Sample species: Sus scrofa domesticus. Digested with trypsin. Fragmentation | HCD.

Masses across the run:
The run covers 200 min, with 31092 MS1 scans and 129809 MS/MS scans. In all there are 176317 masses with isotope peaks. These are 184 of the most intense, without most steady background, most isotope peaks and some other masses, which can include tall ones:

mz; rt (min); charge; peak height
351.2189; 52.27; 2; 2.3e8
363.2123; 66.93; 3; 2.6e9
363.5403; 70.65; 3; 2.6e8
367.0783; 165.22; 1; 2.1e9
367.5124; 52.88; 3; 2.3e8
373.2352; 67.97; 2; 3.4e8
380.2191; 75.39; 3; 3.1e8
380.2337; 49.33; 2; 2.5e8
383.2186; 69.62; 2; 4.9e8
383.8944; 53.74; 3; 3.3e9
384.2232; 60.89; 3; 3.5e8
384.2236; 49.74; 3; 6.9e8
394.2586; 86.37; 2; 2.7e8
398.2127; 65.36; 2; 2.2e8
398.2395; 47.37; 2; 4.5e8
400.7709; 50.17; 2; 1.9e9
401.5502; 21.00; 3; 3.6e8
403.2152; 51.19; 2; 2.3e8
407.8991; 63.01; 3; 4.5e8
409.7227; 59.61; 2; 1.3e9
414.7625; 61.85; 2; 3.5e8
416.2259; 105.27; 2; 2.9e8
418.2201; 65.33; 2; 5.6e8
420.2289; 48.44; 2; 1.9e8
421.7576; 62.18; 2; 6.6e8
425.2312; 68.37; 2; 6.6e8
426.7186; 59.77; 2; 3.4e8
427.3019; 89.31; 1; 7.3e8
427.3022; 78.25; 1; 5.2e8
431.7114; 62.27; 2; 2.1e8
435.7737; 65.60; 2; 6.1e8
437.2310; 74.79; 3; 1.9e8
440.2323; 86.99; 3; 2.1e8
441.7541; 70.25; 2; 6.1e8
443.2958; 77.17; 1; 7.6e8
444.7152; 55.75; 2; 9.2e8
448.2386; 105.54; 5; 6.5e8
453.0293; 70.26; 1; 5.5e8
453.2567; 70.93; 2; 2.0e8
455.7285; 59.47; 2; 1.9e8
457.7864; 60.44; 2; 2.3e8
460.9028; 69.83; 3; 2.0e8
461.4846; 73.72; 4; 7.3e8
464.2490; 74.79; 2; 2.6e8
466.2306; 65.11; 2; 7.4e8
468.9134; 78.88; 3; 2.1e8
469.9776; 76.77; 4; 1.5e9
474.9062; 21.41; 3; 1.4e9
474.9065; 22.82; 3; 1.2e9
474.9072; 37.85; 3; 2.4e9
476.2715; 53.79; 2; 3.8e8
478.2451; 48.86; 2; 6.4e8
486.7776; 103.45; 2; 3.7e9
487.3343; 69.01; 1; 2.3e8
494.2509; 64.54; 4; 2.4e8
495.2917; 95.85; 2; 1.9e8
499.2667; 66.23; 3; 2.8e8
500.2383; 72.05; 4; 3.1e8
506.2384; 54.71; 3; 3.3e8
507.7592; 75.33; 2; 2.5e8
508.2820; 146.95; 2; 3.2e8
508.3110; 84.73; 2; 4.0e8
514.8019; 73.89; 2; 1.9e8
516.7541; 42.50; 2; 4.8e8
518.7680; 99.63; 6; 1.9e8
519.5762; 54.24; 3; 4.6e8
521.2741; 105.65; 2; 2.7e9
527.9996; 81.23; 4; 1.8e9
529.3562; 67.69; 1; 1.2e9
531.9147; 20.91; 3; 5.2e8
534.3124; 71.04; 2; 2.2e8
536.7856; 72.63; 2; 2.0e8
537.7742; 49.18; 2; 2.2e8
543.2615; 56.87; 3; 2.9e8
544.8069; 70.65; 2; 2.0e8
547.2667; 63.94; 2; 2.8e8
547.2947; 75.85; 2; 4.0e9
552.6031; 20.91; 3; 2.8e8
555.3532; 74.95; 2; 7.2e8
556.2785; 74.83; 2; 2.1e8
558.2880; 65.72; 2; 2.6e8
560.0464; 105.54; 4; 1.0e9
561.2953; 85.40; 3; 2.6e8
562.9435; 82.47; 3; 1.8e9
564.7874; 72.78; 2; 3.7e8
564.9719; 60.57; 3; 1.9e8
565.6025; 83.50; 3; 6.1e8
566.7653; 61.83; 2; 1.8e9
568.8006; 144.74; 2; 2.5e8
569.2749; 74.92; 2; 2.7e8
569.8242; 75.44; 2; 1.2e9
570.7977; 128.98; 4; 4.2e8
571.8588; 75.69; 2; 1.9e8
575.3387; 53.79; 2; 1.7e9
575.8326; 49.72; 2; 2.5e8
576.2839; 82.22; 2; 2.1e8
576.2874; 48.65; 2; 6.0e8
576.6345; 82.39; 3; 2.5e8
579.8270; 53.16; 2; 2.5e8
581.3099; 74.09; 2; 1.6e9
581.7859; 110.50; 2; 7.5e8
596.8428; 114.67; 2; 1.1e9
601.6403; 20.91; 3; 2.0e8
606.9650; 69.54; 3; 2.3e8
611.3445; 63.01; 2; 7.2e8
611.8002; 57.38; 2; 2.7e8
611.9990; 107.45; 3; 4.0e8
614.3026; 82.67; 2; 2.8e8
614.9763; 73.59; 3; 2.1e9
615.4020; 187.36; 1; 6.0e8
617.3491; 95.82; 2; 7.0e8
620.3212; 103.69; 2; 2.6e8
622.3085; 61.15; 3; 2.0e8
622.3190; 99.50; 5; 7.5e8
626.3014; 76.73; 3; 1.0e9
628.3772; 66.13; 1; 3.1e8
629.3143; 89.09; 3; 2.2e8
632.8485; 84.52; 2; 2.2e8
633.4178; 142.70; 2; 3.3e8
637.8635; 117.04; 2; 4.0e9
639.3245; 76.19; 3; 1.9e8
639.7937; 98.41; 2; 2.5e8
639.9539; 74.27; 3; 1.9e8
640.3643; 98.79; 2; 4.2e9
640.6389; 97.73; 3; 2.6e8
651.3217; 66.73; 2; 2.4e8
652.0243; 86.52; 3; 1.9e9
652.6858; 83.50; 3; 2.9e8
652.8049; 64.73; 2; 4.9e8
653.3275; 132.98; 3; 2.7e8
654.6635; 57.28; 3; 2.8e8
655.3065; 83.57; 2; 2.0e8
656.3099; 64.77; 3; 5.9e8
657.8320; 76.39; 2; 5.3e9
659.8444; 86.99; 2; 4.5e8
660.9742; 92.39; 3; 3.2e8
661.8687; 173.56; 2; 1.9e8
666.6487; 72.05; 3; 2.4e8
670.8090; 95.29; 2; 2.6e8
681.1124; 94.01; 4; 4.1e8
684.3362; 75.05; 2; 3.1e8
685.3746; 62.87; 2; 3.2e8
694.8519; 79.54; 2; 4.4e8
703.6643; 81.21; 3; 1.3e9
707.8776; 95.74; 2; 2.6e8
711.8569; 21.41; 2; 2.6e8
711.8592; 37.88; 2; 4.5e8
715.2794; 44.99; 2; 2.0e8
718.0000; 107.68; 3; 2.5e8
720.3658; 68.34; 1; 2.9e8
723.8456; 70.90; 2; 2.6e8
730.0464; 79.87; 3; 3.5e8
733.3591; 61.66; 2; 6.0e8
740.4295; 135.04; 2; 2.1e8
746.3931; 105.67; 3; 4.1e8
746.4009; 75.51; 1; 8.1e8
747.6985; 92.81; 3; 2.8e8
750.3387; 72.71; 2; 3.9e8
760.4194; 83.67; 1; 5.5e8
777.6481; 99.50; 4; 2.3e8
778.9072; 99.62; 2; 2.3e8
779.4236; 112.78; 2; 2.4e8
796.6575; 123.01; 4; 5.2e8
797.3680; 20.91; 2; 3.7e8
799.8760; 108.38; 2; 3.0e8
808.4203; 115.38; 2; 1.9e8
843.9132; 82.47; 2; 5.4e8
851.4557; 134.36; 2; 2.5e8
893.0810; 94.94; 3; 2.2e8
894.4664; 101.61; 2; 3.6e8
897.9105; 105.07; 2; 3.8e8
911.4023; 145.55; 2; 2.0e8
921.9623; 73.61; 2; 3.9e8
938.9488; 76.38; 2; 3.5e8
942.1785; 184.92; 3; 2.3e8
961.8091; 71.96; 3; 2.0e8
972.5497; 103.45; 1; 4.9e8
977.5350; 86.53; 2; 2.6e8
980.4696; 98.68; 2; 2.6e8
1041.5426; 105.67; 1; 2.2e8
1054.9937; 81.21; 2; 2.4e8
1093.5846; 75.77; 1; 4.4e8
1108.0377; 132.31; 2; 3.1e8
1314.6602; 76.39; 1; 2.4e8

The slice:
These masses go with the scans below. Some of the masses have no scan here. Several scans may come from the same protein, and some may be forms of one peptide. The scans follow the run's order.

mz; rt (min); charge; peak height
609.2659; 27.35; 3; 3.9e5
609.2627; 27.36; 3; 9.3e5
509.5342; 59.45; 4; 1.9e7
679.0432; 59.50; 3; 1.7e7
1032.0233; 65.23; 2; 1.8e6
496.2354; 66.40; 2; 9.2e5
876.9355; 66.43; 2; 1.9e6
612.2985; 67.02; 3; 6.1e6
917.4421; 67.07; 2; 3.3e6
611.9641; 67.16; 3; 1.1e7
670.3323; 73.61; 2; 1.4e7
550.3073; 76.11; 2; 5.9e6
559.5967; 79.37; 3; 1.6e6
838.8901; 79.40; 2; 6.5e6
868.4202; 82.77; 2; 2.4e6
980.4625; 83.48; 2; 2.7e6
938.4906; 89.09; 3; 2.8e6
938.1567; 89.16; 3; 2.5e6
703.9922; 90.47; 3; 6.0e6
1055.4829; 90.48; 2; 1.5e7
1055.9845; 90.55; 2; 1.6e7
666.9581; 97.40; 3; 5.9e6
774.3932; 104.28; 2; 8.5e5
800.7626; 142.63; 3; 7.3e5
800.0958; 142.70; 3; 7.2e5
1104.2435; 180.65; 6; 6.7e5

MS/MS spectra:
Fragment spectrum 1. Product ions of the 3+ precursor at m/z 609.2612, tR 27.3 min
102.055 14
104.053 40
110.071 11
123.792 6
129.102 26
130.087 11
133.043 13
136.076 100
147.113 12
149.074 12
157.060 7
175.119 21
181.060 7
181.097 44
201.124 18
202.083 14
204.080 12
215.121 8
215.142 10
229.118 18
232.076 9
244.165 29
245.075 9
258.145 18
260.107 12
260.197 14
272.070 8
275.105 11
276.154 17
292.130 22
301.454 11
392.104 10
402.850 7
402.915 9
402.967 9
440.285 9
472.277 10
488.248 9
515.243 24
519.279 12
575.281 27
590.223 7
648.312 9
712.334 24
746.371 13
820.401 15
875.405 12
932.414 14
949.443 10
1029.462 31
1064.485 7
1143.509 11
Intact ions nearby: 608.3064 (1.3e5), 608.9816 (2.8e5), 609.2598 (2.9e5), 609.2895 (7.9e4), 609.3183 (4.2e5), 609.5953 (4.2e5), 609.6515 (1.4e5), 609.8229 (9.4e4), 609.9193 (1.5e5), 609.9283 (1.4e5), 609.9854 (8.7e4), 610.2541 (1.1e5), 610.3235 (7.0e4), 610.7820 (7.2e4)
Ranked matches: {"MQNSTAEDETAEKDEK": "99%"}
Fragment matches: y1 at 147.11, y2 at 276.15, y4 at 519.28, y5 at 648.31, y7 at 820.40, y8 at 949.44, y9 at 1064.49, b2 at 260.11, y1-18 at 129.10, y1-17 at 130.09, y2-18 at 258.15, y8-17 at 932.41, E immonium at 102.06, M immonium at 104.05

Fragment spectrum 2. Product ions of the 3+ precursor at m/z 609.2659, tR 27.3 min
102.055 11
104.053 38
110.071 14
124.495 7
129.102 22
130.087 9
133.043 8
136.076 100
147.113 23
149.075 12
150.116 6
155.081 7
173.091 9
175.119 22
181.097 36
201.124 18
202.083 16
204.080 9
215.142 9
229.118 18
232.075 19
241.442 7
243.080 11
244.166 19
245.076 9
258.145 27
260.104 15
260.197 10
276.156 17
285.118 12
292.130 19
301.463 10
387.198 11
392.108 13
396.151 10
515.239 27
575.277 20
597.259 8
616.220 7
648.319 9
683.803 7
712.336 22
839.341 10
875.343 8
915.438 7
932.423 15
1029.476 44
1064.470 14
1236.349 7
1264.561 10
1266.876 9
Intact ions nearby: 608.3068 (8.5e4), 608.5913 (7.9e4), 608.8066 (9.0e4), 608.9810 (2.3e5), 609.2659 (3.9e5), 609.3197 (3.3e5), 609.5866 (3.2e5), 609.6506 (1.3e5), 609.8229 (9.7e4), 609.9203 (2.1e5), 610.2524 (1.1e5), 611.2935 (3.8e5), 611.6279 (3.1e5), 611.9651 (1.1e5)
The same precursor as scan 1 and at about the same time. The peaks in common include that scan's b2, y1, y2, y5 and y9.
Ranked matches: {"MQNSTAEDETAEKDEK": "90%"}
Fragment matches: y1 at 147.11, y2 at 276.16, y5 at 648.32, y9 at 1064.47, y10^2 at 597.26, y11 at 1264.56, b2 at 260.10, y1-18 at 129.10, y1-17 at 130.09, y2-18 at 258.15, y8-17 at 932.42, b2-17 at 243.08, E immonium at 102.06, M immonium at 104.05

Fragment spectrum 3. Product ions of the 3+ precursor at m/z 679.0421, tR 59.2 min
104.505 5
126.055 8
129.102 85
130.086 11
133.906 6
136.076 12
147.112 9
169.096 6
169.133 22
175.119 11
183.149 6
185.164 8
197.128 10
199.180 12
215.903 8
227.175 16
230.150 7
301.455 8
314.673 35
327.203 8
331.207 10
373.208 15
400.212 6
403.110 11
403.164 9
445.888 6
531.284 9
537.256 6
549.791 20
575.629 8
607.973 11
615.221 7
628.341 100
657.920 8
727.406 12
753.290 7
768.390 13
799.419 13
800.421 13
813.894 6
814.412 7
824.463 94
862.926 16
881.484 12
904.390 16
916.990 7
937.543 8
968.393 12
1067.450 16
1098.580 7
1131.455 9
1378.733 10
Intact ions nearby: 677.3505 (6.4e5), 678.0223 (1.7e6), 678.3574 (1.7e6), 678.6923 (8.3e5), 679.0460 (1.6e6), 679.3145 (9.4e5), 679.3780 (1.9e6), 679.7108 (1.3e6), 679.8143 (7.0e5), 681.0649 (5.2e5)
Ranked matches: {"TTKPTKPAASDLPVPAEGVR": "90%"}
Fragment matches: y1 at 175.12, y3 at 331.21, y5 at 531.28, y6 at 628.34, y6^2 at 314.67, y7 at 727.41, y8 at 824.46, y9 at 937.54, y14 at 1378.73, b11 at 1098.58, b11^2 at 549.79, b18^2 at 881.48, int(PA) at 169.10, int(PV-28) at 169.13, int(PV) at 197.13, int(TK) at 230.15, int(TKP) at 327.20

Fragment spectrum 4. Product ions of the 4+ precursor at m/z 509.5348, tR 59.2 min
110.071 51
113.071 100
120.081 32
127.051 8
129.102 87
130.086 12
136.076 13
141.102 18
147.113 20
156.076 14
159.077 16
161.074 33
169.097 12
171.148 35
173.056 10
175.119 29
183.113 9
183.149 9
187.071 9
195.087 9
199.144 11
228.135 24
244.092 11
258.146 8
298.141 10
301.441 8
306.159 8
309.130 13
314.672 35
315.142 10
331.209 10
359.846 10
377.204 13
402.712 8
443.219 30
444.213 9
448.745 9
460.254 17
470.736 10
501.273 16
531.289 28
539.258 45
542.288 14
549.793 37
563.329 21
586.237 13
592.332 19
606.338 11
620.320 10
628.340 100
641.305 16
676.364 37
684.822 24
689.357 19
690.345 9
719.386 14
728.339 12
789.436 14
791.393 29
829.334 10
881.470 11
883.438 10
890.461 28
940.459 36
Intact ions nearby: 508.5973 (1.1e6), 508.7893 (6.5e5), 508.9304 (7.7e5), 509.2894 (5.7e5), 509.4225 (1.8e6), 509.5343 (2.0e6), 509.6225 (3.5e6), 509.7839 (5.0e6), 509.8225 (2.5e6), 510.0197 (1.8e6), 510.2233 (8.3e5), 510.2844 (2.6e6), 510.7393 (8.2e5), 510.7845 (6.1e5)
The same neutral mass as scan 3, in a different charge state and at about the same time. Recurring here: that scan's b11^2, b18^2, y1, y3, y5, y6 and y6^2.
Ranked matches: {"TTKPTKPAASDLPVPAEGVR": "90%"}
Fragment matches: y1 at 175.12, y3 at 331.21, y4 at 460.25, y5 at 531.29, y6 at 628.34, y6^2 at 314.67, b11^2 at 549.79, b12^2 at 606.34, b18^2 at 881.47, y4-17 at 443.22, y6-17^2 at 306.16, int(PAE) at 298.14

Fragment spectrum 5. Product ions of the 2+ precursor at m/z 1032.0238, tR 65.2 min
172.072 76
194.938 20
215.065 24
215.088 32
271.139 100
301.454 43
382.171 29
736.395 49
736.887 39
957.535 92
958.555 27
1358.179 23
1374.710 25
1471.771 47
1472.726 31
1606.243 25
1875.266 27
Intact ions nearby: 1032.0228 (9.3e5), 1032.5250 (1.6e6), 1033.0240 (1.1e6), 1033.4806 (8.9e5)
Ranked matches: {"GNVFSSPTASGTPNKETAGLK": "90%"}
Fragment matches: y9 at 957.54, y14 at 1374.71, y15 at 1471.77, y15^2 at 736.40, b2 at 172.07, b3 at 271.14

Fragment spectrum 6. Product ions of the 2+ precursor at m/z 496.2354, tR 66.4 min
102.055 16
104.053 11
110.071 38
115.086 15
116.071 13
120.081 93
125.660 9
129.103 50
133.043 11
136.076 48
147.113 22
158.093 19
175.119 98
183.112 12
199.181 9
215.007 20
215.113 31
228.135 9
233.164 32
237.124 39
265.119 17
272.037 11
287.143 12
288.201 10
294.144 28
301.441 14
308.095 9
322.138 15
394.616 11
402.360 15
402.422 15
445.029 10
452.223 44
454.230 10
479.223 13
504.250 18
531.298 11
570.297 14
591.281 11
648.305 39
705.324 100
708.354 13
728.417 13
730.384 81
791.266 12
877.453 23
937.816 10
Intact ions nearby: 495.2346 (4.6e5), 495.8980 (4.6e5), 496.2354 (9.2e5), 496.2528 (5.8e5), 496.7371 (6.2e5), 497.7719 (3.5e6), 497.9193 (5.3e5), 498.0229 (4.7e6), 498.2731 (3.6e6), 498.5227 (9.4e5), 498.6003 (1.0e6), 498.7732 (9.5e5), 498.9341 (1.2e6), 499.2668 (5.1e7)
Ranked matches: {"[Acetyl]-MLGGSGSQGR": "85%"}
Fragment matches: y1 at 175.12, y5 at 504.25, y6 at 591.28, y7 at 648.31, y8 at 705.32, b2 at 287.14, y1-17 at 158.09, y2-17 at 215.11, int(LGG) at 228.14, M immonium at 104.05

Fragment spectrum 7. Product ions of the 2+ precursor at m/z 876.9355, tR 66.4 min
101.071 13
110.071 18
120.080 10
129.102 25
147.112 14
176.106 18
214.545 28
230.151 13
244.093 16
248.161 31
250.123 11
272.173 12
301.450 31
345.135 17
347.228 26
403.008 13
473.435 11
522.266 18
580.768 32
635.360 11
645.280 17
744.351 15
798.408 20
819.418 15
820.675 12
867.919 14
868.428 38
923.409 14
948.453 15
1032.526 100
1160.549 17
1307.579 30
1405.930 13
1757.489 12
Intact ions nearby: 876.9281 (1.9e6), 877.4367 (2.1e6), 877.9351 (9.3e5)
Ranked matches: {"QERYEIEETEVVTK": "90%"}
Fragment matches: y1 at 147.11, y2 at 248.16, y3 at 347.23, b7 at 948.45, b10 at 1307.58, y1-18 at 129.10, y2-18 at 230.15, b9-18^2 at 580.77, b10-18^2 at 645.28, b12-18^2 at 744.35, a1 at 101.07, precursor-18^2 at 867.92, precursor-17^2 at 868.43

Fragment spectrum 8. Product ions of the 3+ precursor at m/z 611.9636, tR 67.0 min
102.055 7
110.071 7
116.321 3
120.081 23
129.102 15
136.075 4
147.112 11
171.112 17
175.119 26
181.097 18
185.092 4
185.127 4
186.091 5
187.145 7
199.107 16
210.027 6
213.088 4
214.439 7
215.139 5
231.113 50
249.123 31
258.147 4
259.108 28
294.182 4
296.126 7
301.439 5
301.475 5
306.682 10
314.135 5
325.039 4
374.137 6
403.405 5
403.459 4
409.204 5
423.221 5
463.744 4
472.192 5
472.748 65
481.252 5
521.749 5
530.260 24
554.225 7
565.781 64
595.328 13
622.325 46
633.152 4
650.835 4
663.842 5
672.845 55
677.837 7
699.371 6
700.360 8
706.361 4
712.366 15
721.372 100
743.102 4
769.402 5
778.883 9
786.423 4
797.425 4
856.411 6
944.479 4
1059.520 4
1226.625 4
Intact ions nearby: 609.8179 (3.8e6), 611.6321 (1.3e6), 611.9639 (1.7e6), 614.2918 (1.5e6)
Ranked matches: {"EFDPTIADASSSPPSRR with an M+1 precursor": "99%"}
Fragment matches: y1 at 175.12, y5^2 at 306.68, y7 at 786.42, y9 at 944.48, y9^2 at 472.75, y10 at 1059.52, y10^2 at 530.26, y11^2 at 565.78, y12^2 at 622.33, y13^2 at 672.85, y14^2 at 721.37, y14^3 at 481.25, y15^2 at 778.88, y5-17 at 595.33, y7-17 at 769.40, y8-17 at 856.41, y9-18^2 at 463.74, y10-17^2 at 521.75, y12-17 at 1226.63, y13-18^2 at 663.84, y14-18^2 at 712.37, b2-18 at 259.11, b3-18 at 374.14, a1 at 102.06, a2 at 249.12, int(PT-28) at 171.11, int(PT-18) at 181.10, int(SP) at 185.09, int(IA) at 185.13, int(TI-28) at 187.15, int(PT) at 199.11, int(DP) at 213.09, int(TI) at 215.14, int(DPT-18) at 296.13, int(DPT) at 314.14, F immonium at 120.08

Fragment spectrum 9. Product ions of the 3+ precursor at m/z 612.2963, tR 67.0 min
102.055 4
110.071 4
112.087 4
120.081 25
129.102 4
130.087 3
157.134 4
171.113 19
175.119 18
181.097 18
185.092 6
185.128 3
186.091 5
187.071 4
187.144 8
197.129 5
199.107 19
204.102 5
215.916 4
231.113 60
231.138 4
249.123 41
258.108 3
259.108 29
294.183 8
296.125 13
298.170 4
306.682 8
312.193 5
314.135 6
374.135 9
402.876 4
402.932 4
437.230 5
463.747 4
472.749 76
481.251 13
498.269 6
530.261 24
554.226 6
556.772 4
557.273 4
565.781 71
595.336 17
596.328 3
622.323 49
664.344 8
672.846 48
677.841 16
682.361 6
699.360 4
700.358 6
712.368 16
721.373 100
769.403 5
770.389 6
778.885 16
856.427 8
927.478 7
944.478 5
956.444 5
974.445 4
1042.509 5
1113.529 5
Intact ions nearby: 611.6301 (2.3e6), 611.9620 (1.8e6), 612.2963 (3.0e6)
Ranked matches: {"EFDPTIADASSSPPSRR with an M+2 precursor": "99%"}
Fragment matches: y1 at 175.12, y5^2 at 306.68, y8^2 at 437.23, y9^2 at 472.75, y10^2 at 530.26, y11^2 at 565.78, y12^2 at 622.32, y13^2 at 672.85, y14^2 at 721.37, y14^3 at 481.25, y15^2 at 778.89, y5-17 at 595.34, y5-17^2 at 298.17, y6-17 at 682.36, y8-17 at 856.43, y9-18^2 at 463.75, y11-17 at 1113.53, y11-18^2 at 556.77, y14-18^2 at 712.37, b2-18 at 259.11, b3-18 at 374.14, a1 at 102.06, a2 at 249.12, int(IA-28) at 157.13, int(PT-28) at 171.11, int(PT-18) at 181.10, int(SP) at 185.09, int(IA) at 185.13, int(AD) at 187.07, int(PT) at 199.11, int(ADA) at 258.11, int(PTI-18) at 294.18, int(DPT-18) at 296.13, int(PTI) at 312.19, int(DPT) at 314.14, R-17 immonium at 112.09, F immonium at 120.08, y11-18^2 13C at 557.27

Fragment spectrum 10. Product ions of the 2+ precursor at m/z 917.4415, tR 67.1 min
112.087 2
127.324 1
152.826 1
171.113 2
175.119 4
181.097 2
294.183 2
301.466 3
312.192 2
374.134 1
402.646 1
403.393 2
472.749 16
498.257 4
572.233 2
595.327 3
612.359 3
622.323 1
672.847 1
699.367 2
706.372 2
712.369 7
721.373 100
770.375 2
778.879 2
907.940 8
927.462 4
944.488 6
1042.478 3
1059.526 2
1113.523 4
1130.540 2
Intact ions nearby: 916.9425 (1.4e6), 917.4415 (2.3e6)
Ranked matches: {"EFDPTIADASSSPPSRR with an M+1 precursor": "99%"}
Fragment matches: y1 at 175.12, y5 at 612.36, y9 at 944.49, y9^2 at 472.75, y10 at 1059.53, y11 at 1130.54, y12^2 at 622.32, y13^2 at 672.85, y14^2 at 721.37, y15^2 at 778.88, y5-17 at 595.33, y9-17 at 927.46, y10-17 at 1042.48, y11-17 at 1113.52, y14-18^2 at 712.37, y15-17^2 at 770.38, b3-18 at 374.13, b5-18 at 572.23, precursor-18^2 at 907.94, int(PTI-18) at 294.18, int(PTI) at 312.19, int(PTIAD) at 498.26, R-17 immonium at 112.09

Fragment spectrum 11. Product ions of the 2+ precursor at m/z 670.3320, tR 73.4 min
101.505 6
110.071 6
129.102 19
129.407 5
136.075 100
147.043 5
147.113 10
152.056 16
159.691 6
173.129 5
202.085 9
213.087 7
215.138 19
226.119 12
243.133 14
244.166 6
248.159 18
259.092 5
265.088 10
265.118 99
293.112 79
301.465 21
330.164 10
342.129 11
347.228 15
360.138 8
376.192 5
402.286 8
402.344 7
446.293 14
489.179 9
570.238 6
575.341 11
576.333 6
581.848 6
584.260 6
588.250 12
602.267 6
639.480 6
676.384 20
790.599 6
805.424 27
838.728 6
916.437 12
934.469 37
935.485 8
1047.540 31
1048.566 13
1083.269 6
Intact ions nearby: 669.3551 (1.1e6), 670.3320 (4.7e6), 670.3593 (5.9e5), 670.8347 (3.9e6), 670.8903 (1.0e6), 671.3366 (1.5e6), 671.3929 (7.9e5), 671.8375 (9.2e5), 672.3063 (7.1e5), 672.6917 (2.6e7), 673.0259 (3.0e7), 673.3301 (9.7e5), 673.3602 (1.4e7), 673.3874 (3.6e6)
Compared with scan 7, this peptide measures about 413.21 Da lighter. The peaks in common include scan 7's y1, y2 and y3.
Ranked matches: {"YEIEETEVVTK": "99%"}
Fragment matches: y1 at 147.11, y2 at 248.16, y3 at 347.23, y4 at 446.29, y5 at 575.34, y6 at 676.38, y7 at 805.42, y8 at 934.47, y9 at 1047.54, b2 at 293.11, y1-18 at 129.10, a2 at 265.12, int(EI-28) at 215.14, int(EI) at 243.13, int(EE) at 259.09, int(TEV) at 330.16, int(EET-18) at 342.13, int(EET) at 360.14, int(EETE) at 489.18, Y immonium at 136.08

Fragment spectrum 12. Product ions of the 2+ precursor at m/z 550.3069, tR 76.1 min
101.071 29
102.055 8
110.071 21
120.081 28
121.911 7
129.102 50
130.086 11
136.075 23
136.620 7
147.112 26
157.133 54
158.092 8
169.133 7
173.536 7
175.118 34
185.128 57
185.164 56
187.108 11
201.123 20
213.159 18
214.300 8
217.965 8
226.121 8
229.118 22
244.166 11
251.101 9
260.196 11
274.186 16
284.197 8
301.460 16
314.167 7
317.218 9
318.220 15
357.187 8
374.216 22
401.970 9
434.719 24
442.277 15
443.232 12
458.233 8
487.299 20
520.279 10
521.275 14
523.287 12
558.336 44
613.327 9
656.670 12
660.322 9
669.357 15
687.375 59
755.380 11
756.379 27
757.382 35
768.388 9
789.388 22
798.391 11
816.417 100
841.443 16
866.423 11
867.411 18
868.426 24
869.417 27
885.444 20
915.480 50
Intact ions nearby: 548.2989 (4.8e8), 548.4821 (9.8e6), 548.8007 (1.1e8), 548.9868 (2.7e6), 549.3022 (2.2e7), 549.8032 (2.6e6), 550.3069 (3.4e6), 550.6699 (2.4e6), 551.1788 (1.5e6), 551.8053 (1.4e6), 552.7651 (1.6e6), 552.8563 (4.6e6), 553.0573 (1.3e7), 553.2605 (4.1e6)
Ranked matches: {"ALVEEALAQR": "99%"}
Fragment matches: y1 at 175.12, y3 at 374.22, y4 at 487.30, y5 at 558.34, y6 at 687.38, y7 at 816.42, y8 at 915.48, b2 at 185.13, b3 at 284.20, b6 at 613.33, y1-17 at 158.09, y3-17 at 357.19, y6-18 at 669.36, a2 at 157.13, Q immonium at 101.07, E immonium at 102.06

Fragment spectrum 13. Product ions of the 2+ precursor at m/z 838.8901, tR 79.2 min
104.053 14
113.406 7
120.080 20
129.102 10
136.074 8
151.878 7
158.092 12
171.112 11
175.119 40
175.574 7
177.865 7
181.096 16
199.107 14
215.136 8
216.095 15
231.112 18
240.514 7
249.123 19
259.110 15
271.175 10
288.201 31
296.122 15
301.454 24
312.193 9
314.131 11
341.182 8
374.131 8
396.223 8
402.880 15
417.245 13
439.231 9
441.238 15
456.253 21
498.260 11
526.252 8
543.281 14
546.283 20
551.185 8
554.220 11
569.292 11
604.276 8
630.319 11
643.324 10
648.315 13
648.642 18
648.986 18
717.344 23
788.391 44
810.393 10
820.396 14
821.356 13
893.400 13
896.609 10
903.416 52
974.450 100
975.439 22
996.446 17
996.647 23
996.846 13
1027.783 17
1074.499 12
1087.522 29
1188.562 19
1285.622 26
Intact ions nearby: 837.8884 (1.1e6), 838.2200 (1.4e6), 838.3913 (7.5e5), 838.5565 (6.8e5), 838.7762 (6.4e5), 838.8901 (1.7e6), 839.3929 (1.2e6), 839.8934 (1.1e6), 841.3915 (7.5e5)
Ranked matches: {"EFDPTIADASSSPPSR": "99%"}
Fragment matches: y1 at 175.12, y4 at 456.25, y5 at 543.28, y6 at 630.32, y7 at 717.34, y8 at 788.39, y9 at 903.42, y10 at 974.45, y11 at 1087.52, y12 at 1188.56, y13 at 1285.62, y13^2 at 643.32, y1-17 at 158.09, y4-17 at 439.23, y5-17 at 526.25, b2-18 at 259.11, b3-18 at 374.13, a2 at 249.12, int(PT-28) at 171.11, int(PT-18) at 181.10, int(PT) at 199.11, int(TI) at 215.14, int(DPT-18) at 296.12, int(DPT) at 314.13, int(PTIADA) at 569.29, F immonium at 120.08

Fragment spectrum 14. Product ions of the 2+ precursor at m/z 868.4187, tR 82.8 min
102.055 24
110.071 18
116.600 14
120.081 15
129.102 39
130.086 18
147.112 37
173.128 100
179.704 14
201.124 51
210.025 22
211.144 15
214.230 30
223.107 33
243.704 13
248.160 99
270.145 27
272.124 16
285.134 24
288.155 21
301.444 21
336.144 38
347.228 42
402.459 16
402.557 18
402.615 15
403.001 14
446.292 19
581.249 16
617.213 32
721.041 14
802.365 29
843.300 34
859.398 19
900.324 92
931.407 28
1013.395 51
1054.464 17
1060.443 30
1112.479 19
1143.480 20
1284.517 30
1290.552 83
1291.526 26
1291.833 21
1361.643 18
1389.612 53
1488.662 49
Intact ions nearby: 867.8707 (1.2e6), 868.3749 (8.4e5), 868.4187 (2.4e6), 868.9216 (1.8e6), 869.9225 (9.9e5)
Relative to scan 7, this peptide measures about 17.03 Da lighter. The peaks in common include that scan's y1, y2 and y3. Moved by the same mass: scan 7's b7 to 931.41, b10 to 1290.55.
Ranked matches: {"[Gln->pyro-Glu]-QERYEIEETEVVTK": "99%"}
Fragment matches: y1 at 147.11, y2 at 248.16, y3 at 347.23, y4 at 446.29, b6 at 802.37, b7 at 931.41, b8 at 1060.44, b9^2 at 581.25, b10 at 1290.55, b11 at 1389.61, b12 at 1488.66, y1-18 at 129.10, y1-17 at 130.09, b9-18 at 1143.48, precursor-18^2 at 859.40, E immonium at 102.06

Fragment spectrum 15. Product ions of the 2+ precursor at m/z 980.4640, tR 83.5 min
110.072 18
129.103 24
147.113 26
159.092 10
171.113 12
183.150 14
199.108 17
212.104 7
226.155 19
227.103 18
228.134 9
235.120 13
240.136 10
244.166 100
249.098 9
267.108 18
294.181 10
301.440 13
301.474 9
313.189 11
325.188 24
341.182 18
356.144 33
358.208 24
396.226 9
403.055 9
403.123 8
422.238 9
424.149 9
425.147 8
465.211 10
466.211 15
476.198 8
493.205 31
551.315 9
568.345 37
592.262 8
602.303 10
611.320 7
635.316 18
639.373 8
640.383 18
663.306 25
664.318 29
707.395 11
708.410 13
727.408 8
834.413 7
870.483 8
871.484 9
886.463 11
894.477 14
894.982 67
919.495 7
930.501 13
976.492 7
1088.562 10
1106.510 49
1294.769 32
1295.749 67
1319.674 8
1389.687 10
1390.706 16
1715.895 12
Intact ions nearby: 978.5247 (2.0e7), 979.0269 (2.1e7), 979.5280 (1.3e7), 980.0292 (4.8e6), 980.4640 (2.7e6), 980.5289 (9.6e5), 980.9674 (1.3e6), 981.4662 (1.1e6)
Ranked matches: {"LNPTWNQPNQDTEAGFK": "90%"}
Fragment matches: y1 at 147.11, y2 at 294.18, y4 at 422.24, y10 at 1106.51, b2 at 228.13, b3 at 325.19, y1-18 at 129.10, W immonium at 159.09

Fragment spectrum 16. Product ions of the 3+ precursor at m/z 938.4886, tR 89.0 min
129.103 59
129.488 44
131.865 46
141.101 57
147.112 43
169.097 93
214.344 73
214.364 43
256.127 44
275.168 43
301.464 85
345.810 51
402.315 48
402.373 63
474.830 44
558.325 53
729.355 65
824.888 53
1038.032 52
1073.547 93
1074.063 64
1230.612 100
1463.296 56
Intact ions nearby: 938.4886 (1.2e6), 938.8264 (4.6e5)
Ranked matches: {"LAPASNLASQRPVSSTAINFDNPSVQK with an M+1 precursor": "55%"}
Fragment matches: y1 at 147.11, y2 at 275.17, y5 at 558.33, y19^2 at 1038.03, y20^2 at 1073.55, y23^2 at 1230.61, y1-18 at 129.10, int(PAS) at 256.13

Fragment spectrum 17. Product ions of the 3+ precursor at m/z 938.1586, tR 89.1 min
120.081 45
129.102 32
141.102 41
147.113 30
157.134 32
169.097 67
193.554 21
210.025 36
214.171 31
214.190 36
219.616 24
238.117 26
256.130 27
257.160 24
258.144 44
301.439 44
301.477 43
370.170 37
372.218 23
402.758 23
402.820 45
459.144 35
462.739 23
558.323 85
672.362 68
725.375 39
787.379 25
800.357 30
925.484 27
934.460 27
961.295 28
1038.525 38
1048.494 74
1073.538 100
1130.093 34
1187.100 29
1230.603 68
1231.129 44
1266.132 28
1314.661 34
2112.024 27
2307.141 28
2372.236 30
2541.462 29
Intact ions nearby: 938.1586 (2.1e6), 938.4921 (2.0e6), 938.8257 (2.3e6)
Ranked matches: {"LAPASNLASQRPVSSTAINFDNPSVQK": "90%"}
Fragment matches: y1 at 147.11, y5 at 558.32, y6 at 672.36, y7 at 787.38, y8 at 934.46, y9 at 1048.49, y20^2 at 1073.54, y21^2 at 1130.09, y22^2 at 1187.10, y23^2 at 1230.60, y24^2 at 1266.13, y25^2 at 1314.66, y1-18 at 129.10, y2-18 at 257.16, y2-17 at 258.14, a2 at 157.13, int(AP-28) at 141.10, int(AP) at 169.10, int(PASN) at 370.17, F immonium at 120.08

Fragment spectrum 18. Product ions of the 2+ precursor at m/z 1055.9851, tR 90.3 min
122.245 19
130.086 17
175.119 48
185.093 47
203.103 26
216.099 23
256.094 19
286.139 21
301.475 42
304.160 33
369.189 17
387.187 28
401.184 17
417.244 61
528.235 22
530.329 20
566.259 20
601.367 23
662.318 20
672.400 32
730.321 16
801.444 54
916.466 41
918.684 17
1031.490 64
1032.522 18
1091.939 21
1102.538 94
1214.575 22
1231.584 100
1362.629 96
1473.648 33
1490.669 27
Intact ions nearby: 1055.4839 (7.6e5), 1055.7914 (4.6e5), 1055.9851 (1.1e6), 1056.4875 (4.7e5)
Ranked matches: {"TTTTNTQMEADDEAALLER with an M+1 precursor": "98%"}
Fragment matches: y1 at 175.12, y2 at 304.16, y3 at 417.24, y4 at 530.33, y5 at 601.37, y6 at 672.40, y7 at 801.44, y8 at 916.47, y9 at 1031.49, y10 at 1102.54, y11 at 1231.58, y12 at 1362.63, y13 at 1490.67, b2 at 203.10, y11-17 at 1214.58, y13-17 at 1473.65, b2-18 at 185.09, b3-18 at 286.14, b4-18 at 387.19, int(TN) at 216.10

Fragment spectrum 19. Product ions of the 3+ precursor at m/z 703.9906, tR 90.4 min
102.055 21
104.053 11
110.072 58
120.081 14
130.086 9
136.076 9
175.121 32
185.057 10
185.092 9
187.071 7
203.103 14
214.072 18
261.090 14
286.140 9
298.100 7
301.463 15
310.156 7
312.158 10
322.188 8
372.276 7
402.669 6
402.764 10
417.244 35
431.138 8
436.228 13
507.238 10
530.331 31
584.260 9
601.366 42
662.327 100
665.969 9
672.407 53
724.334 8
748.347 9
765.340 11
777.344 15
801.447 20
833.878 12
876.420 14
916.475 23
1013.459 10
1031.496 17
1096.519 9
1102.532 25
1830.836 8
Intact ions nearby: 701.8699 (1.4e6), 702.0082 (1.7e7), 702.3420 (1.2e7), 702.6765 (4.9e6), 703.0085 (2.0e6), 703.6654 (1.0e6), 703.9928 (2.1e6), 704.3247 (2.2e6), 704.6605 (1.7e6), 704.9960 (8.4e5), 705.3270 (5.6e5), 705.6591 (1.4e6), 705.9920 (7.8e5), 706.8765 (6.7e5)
Ranked matches: {"TTTTNTQMEADDEAALLER": "99%"}
Fragment matches: y1 at 175.12, y3 at 417.24, y4 at 530.33, y5 at 601.37, y6 at 672.41, y7 at 801.45, y8 at 916.48, y9 at 1031.50, y10 at 1102.53, b2 at 203.10, b7 at 748.35, b2-18 at 185.09, b3-18 at 286.14, int(AD) at 187.07, int(ME) at 261.09, int(EADD) at 431.14, E immonium at 102.06, M immonium at 104.05

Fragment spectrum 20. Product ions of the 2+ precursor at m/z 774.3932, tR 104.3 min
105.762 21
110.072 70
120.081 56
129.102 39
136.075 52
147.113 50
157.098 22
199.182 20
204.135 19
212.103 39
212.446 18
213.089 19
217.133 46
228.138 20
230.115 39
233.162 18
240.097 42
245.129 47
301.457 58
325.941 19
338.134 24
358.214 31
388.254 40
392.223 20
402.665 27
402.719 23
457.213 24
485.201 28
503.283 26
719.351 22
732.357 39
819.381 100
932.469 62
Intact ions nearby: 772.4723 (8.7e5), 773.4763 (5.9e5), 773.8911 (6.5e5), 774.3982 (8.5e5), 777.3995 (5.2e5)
Ranked matches: {"QEPFLLSGGDDGALK with an M+1 precursor": "90%"}
Fragment matches: y1 at 147.11, y4 at 388.25, y5 at 503.28, y8 at 732.36, y9 at 819.38, y10 at 932.47, y1-18 at 129.10, b2-18 at 240.10, b3-17 at 338.13, b4-17 at 485.20, a2 at 230.12, int(PF-28) at 217.13, int(PF) at 245.13, int(PFL) at 358.21, F immonium at 120.08

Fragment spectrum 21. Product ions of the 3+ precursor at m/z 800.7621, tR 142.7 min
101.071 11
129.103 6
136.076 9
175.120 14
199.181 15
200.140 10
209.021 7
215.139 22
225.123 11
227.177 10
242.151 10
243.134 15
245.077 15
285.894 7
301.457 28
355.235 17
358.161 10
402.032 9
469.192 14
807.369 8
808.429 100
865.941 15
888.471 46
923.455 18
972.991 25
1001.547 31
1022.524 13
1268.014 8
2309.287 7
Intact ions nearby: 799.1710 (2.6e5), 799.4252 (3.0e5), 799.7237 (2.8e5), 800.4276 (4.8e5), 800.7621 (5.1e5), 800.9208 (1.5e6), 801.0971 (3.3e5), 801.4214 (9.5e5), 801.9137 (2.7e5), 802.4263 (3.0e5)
Ranked matches: {"LLQVVDDPQALATFLRDEQAR with an M+2 precursor": "90%"}
Fragment matches: y1 at 175.12, y14^2 at 808.43, y15^2 at 865.94, y16^2 at 923.46, y17^2 at 972.99, y18^2 at 1022.52, b2 at 227.18, b3 at 355.24, a2 at 199.18, int(LQ) at 242.15, int(DE) at 245.08, Q immonium at 101.07

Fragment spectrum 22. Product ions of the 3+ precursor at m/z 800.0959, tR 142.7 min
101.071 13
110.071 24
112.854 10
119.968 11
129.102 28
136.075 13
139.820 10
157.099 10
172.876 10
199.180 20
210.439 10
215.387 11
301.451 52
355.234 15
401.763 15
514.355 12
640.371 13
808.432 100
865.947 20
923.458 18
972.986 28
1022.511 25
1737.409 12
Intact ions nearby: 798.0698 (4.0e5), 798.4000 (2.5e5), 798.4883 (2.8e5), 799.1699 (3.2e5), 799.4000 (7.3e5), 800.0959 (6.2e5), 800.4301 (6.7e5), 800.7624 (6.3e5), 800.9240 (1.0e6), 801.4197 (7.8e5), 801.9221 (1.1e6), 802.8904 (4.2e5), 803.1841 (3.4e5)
Ranked matches: {"LLQVVDDPQALATFLRDEQAR": "90%"}
Fragment matches: y14^2 at 808.43, y15^2 at 865.95, y16^2 at 923.46, y17^2 at 972.99, b3 at 355.23, a2 at 199.18, Q immonium at 101.07

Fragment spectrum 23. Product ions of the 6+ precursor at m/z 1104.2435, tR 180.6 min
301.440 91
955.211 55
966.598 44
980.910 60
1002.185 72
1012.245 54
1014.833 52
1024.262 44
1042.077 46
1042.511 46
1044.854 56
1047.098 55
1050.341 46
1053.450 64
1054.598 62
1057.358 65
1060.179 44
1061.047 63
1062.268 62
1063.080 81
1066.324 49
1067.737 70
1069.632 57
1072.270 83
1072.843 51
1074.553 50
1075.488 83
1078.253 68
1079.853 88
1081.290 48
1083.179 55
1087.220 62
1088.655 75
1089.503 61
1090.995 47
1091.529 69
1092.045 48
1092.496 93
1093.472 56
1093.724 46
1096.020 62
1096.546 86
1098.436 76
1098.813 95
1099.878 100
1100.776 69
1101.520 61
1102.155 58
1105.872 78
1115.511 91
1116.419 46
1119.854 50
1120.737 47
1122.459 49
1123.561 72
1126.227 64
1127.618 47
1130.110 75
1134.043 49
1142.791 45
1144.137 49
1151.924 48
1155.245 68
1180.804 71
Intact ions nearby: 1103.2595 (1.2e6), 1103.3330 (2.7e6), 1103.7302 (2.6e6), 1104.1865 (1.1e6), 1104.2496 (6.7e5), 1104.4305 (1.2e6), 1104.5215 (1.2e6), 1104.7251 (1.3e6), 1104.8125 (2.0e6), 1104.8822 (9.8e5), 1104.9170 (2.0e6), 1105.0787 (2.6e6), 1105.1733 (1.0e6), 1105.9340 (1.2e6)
Ranked matches: not identified

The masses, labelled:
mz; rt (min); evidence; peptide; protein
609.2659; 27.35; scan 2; MQNSTAEDETAEKDEK; CALD1
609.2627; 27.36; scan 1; MQNSTAEDETAEKDEK; CALD1
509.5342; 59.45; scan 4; TTKPTKPAASDLPVPAEGVR; CALD1
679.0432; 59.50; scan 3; TTKPTKPAASDLPVPAEGVR; CALD1
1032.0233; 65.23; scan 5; GNVFSSPTASGTPNKETAGLK; CALD1
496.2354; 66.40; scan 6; [Acetyl]-MLGGSGSQGR; CALD1
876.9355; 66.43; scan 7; QERYEIEETEVVTK; CALD1
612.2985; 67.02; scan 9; EFDPTIADASSSPPSRR with an M+2 precursor; CALD1
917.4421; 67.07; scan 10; EFDPTIADASSSPPSRR with an M+1 precursor; CALD1
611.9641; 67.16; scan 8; EFDPTIADASSSPPSRR with an M+1 precursor; CALD1
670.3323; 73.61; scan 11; YEIEETEVVTK; CALD1
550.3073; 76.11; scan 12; ALVEEALAQR; Uncharacterized protein (A0A4X1W5U9)
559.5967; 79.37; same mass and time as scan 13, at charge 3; EFDPTIADASSSPPSR; CALD1
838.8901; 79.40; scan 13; EFDPTIADASSSPPSR; CALD1
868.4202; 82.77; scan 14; [Gln->pyro-Glu]-QERYEIEETEVVTK; CALD1
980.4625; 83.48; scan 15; LNPTWNQPNQDTEAGFK; Uncharacterized protein (A0A4X1W5U9)
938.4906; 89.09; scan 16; LAPASNLASQRPVSSTAINFDNPSVQK with an M+1 precursor (uncertain); NCOA5, if the peptide is right
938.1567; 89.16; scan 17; LAPASNLASQRPVSSTAINFDNPSVQK; NCOA5
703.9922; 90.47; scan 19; TTTTNTQMEADDEAALLER; CALD1
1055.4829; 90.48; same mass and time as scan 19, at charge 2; TTTTNTQMEADDEAALLER; CALD1
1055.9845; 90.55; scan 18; TTTTNTQMEADDEAALLER with an M+1 precursor; CALD1
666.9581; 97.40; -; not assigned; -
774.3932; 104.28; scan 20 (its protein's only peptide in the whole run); QEPFLLSGGDDGALK with an M+1 precursor; GRWD1 (rests on one peptide)
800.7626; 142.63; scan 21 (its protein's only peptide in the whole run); LLQVVDDPQALATFLRDEQAR with an M+2 precursor; GRWD1 (rests on one peptide)
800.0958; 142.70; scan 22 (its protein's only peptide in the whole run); LLQVVDDPQALATFLRDEQAR; GRWD1 (rests on one peptide)
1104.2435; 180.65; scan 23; not assigned; -

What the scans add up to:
- Scans 1, 2, 3, 4, 5, 6, 7, 8, 9, 10, 11, 13, 14, 18 and 19: 9 peptides of Caldesmon 1 (CALD1, A0A8D1V3W7). These scans cover residues 77-86, 151-169, 190-222, 227-240, 506-525 and 534-554 of its 616 residues.
- Scans 12 and 15: 2 peptides of Uncharacterized protein (A0A4X1W5U9). These scans cover residues 261-277 and 303-312 of its 440 residues.
- Scans 20, 21 and 22: 2 peptides of Glutamate-rich WD repeat-containing protein 1 (GRWD1, A0A4X1W1X1). These scans cover residues 182-202 and 318-332 of its 445 residues.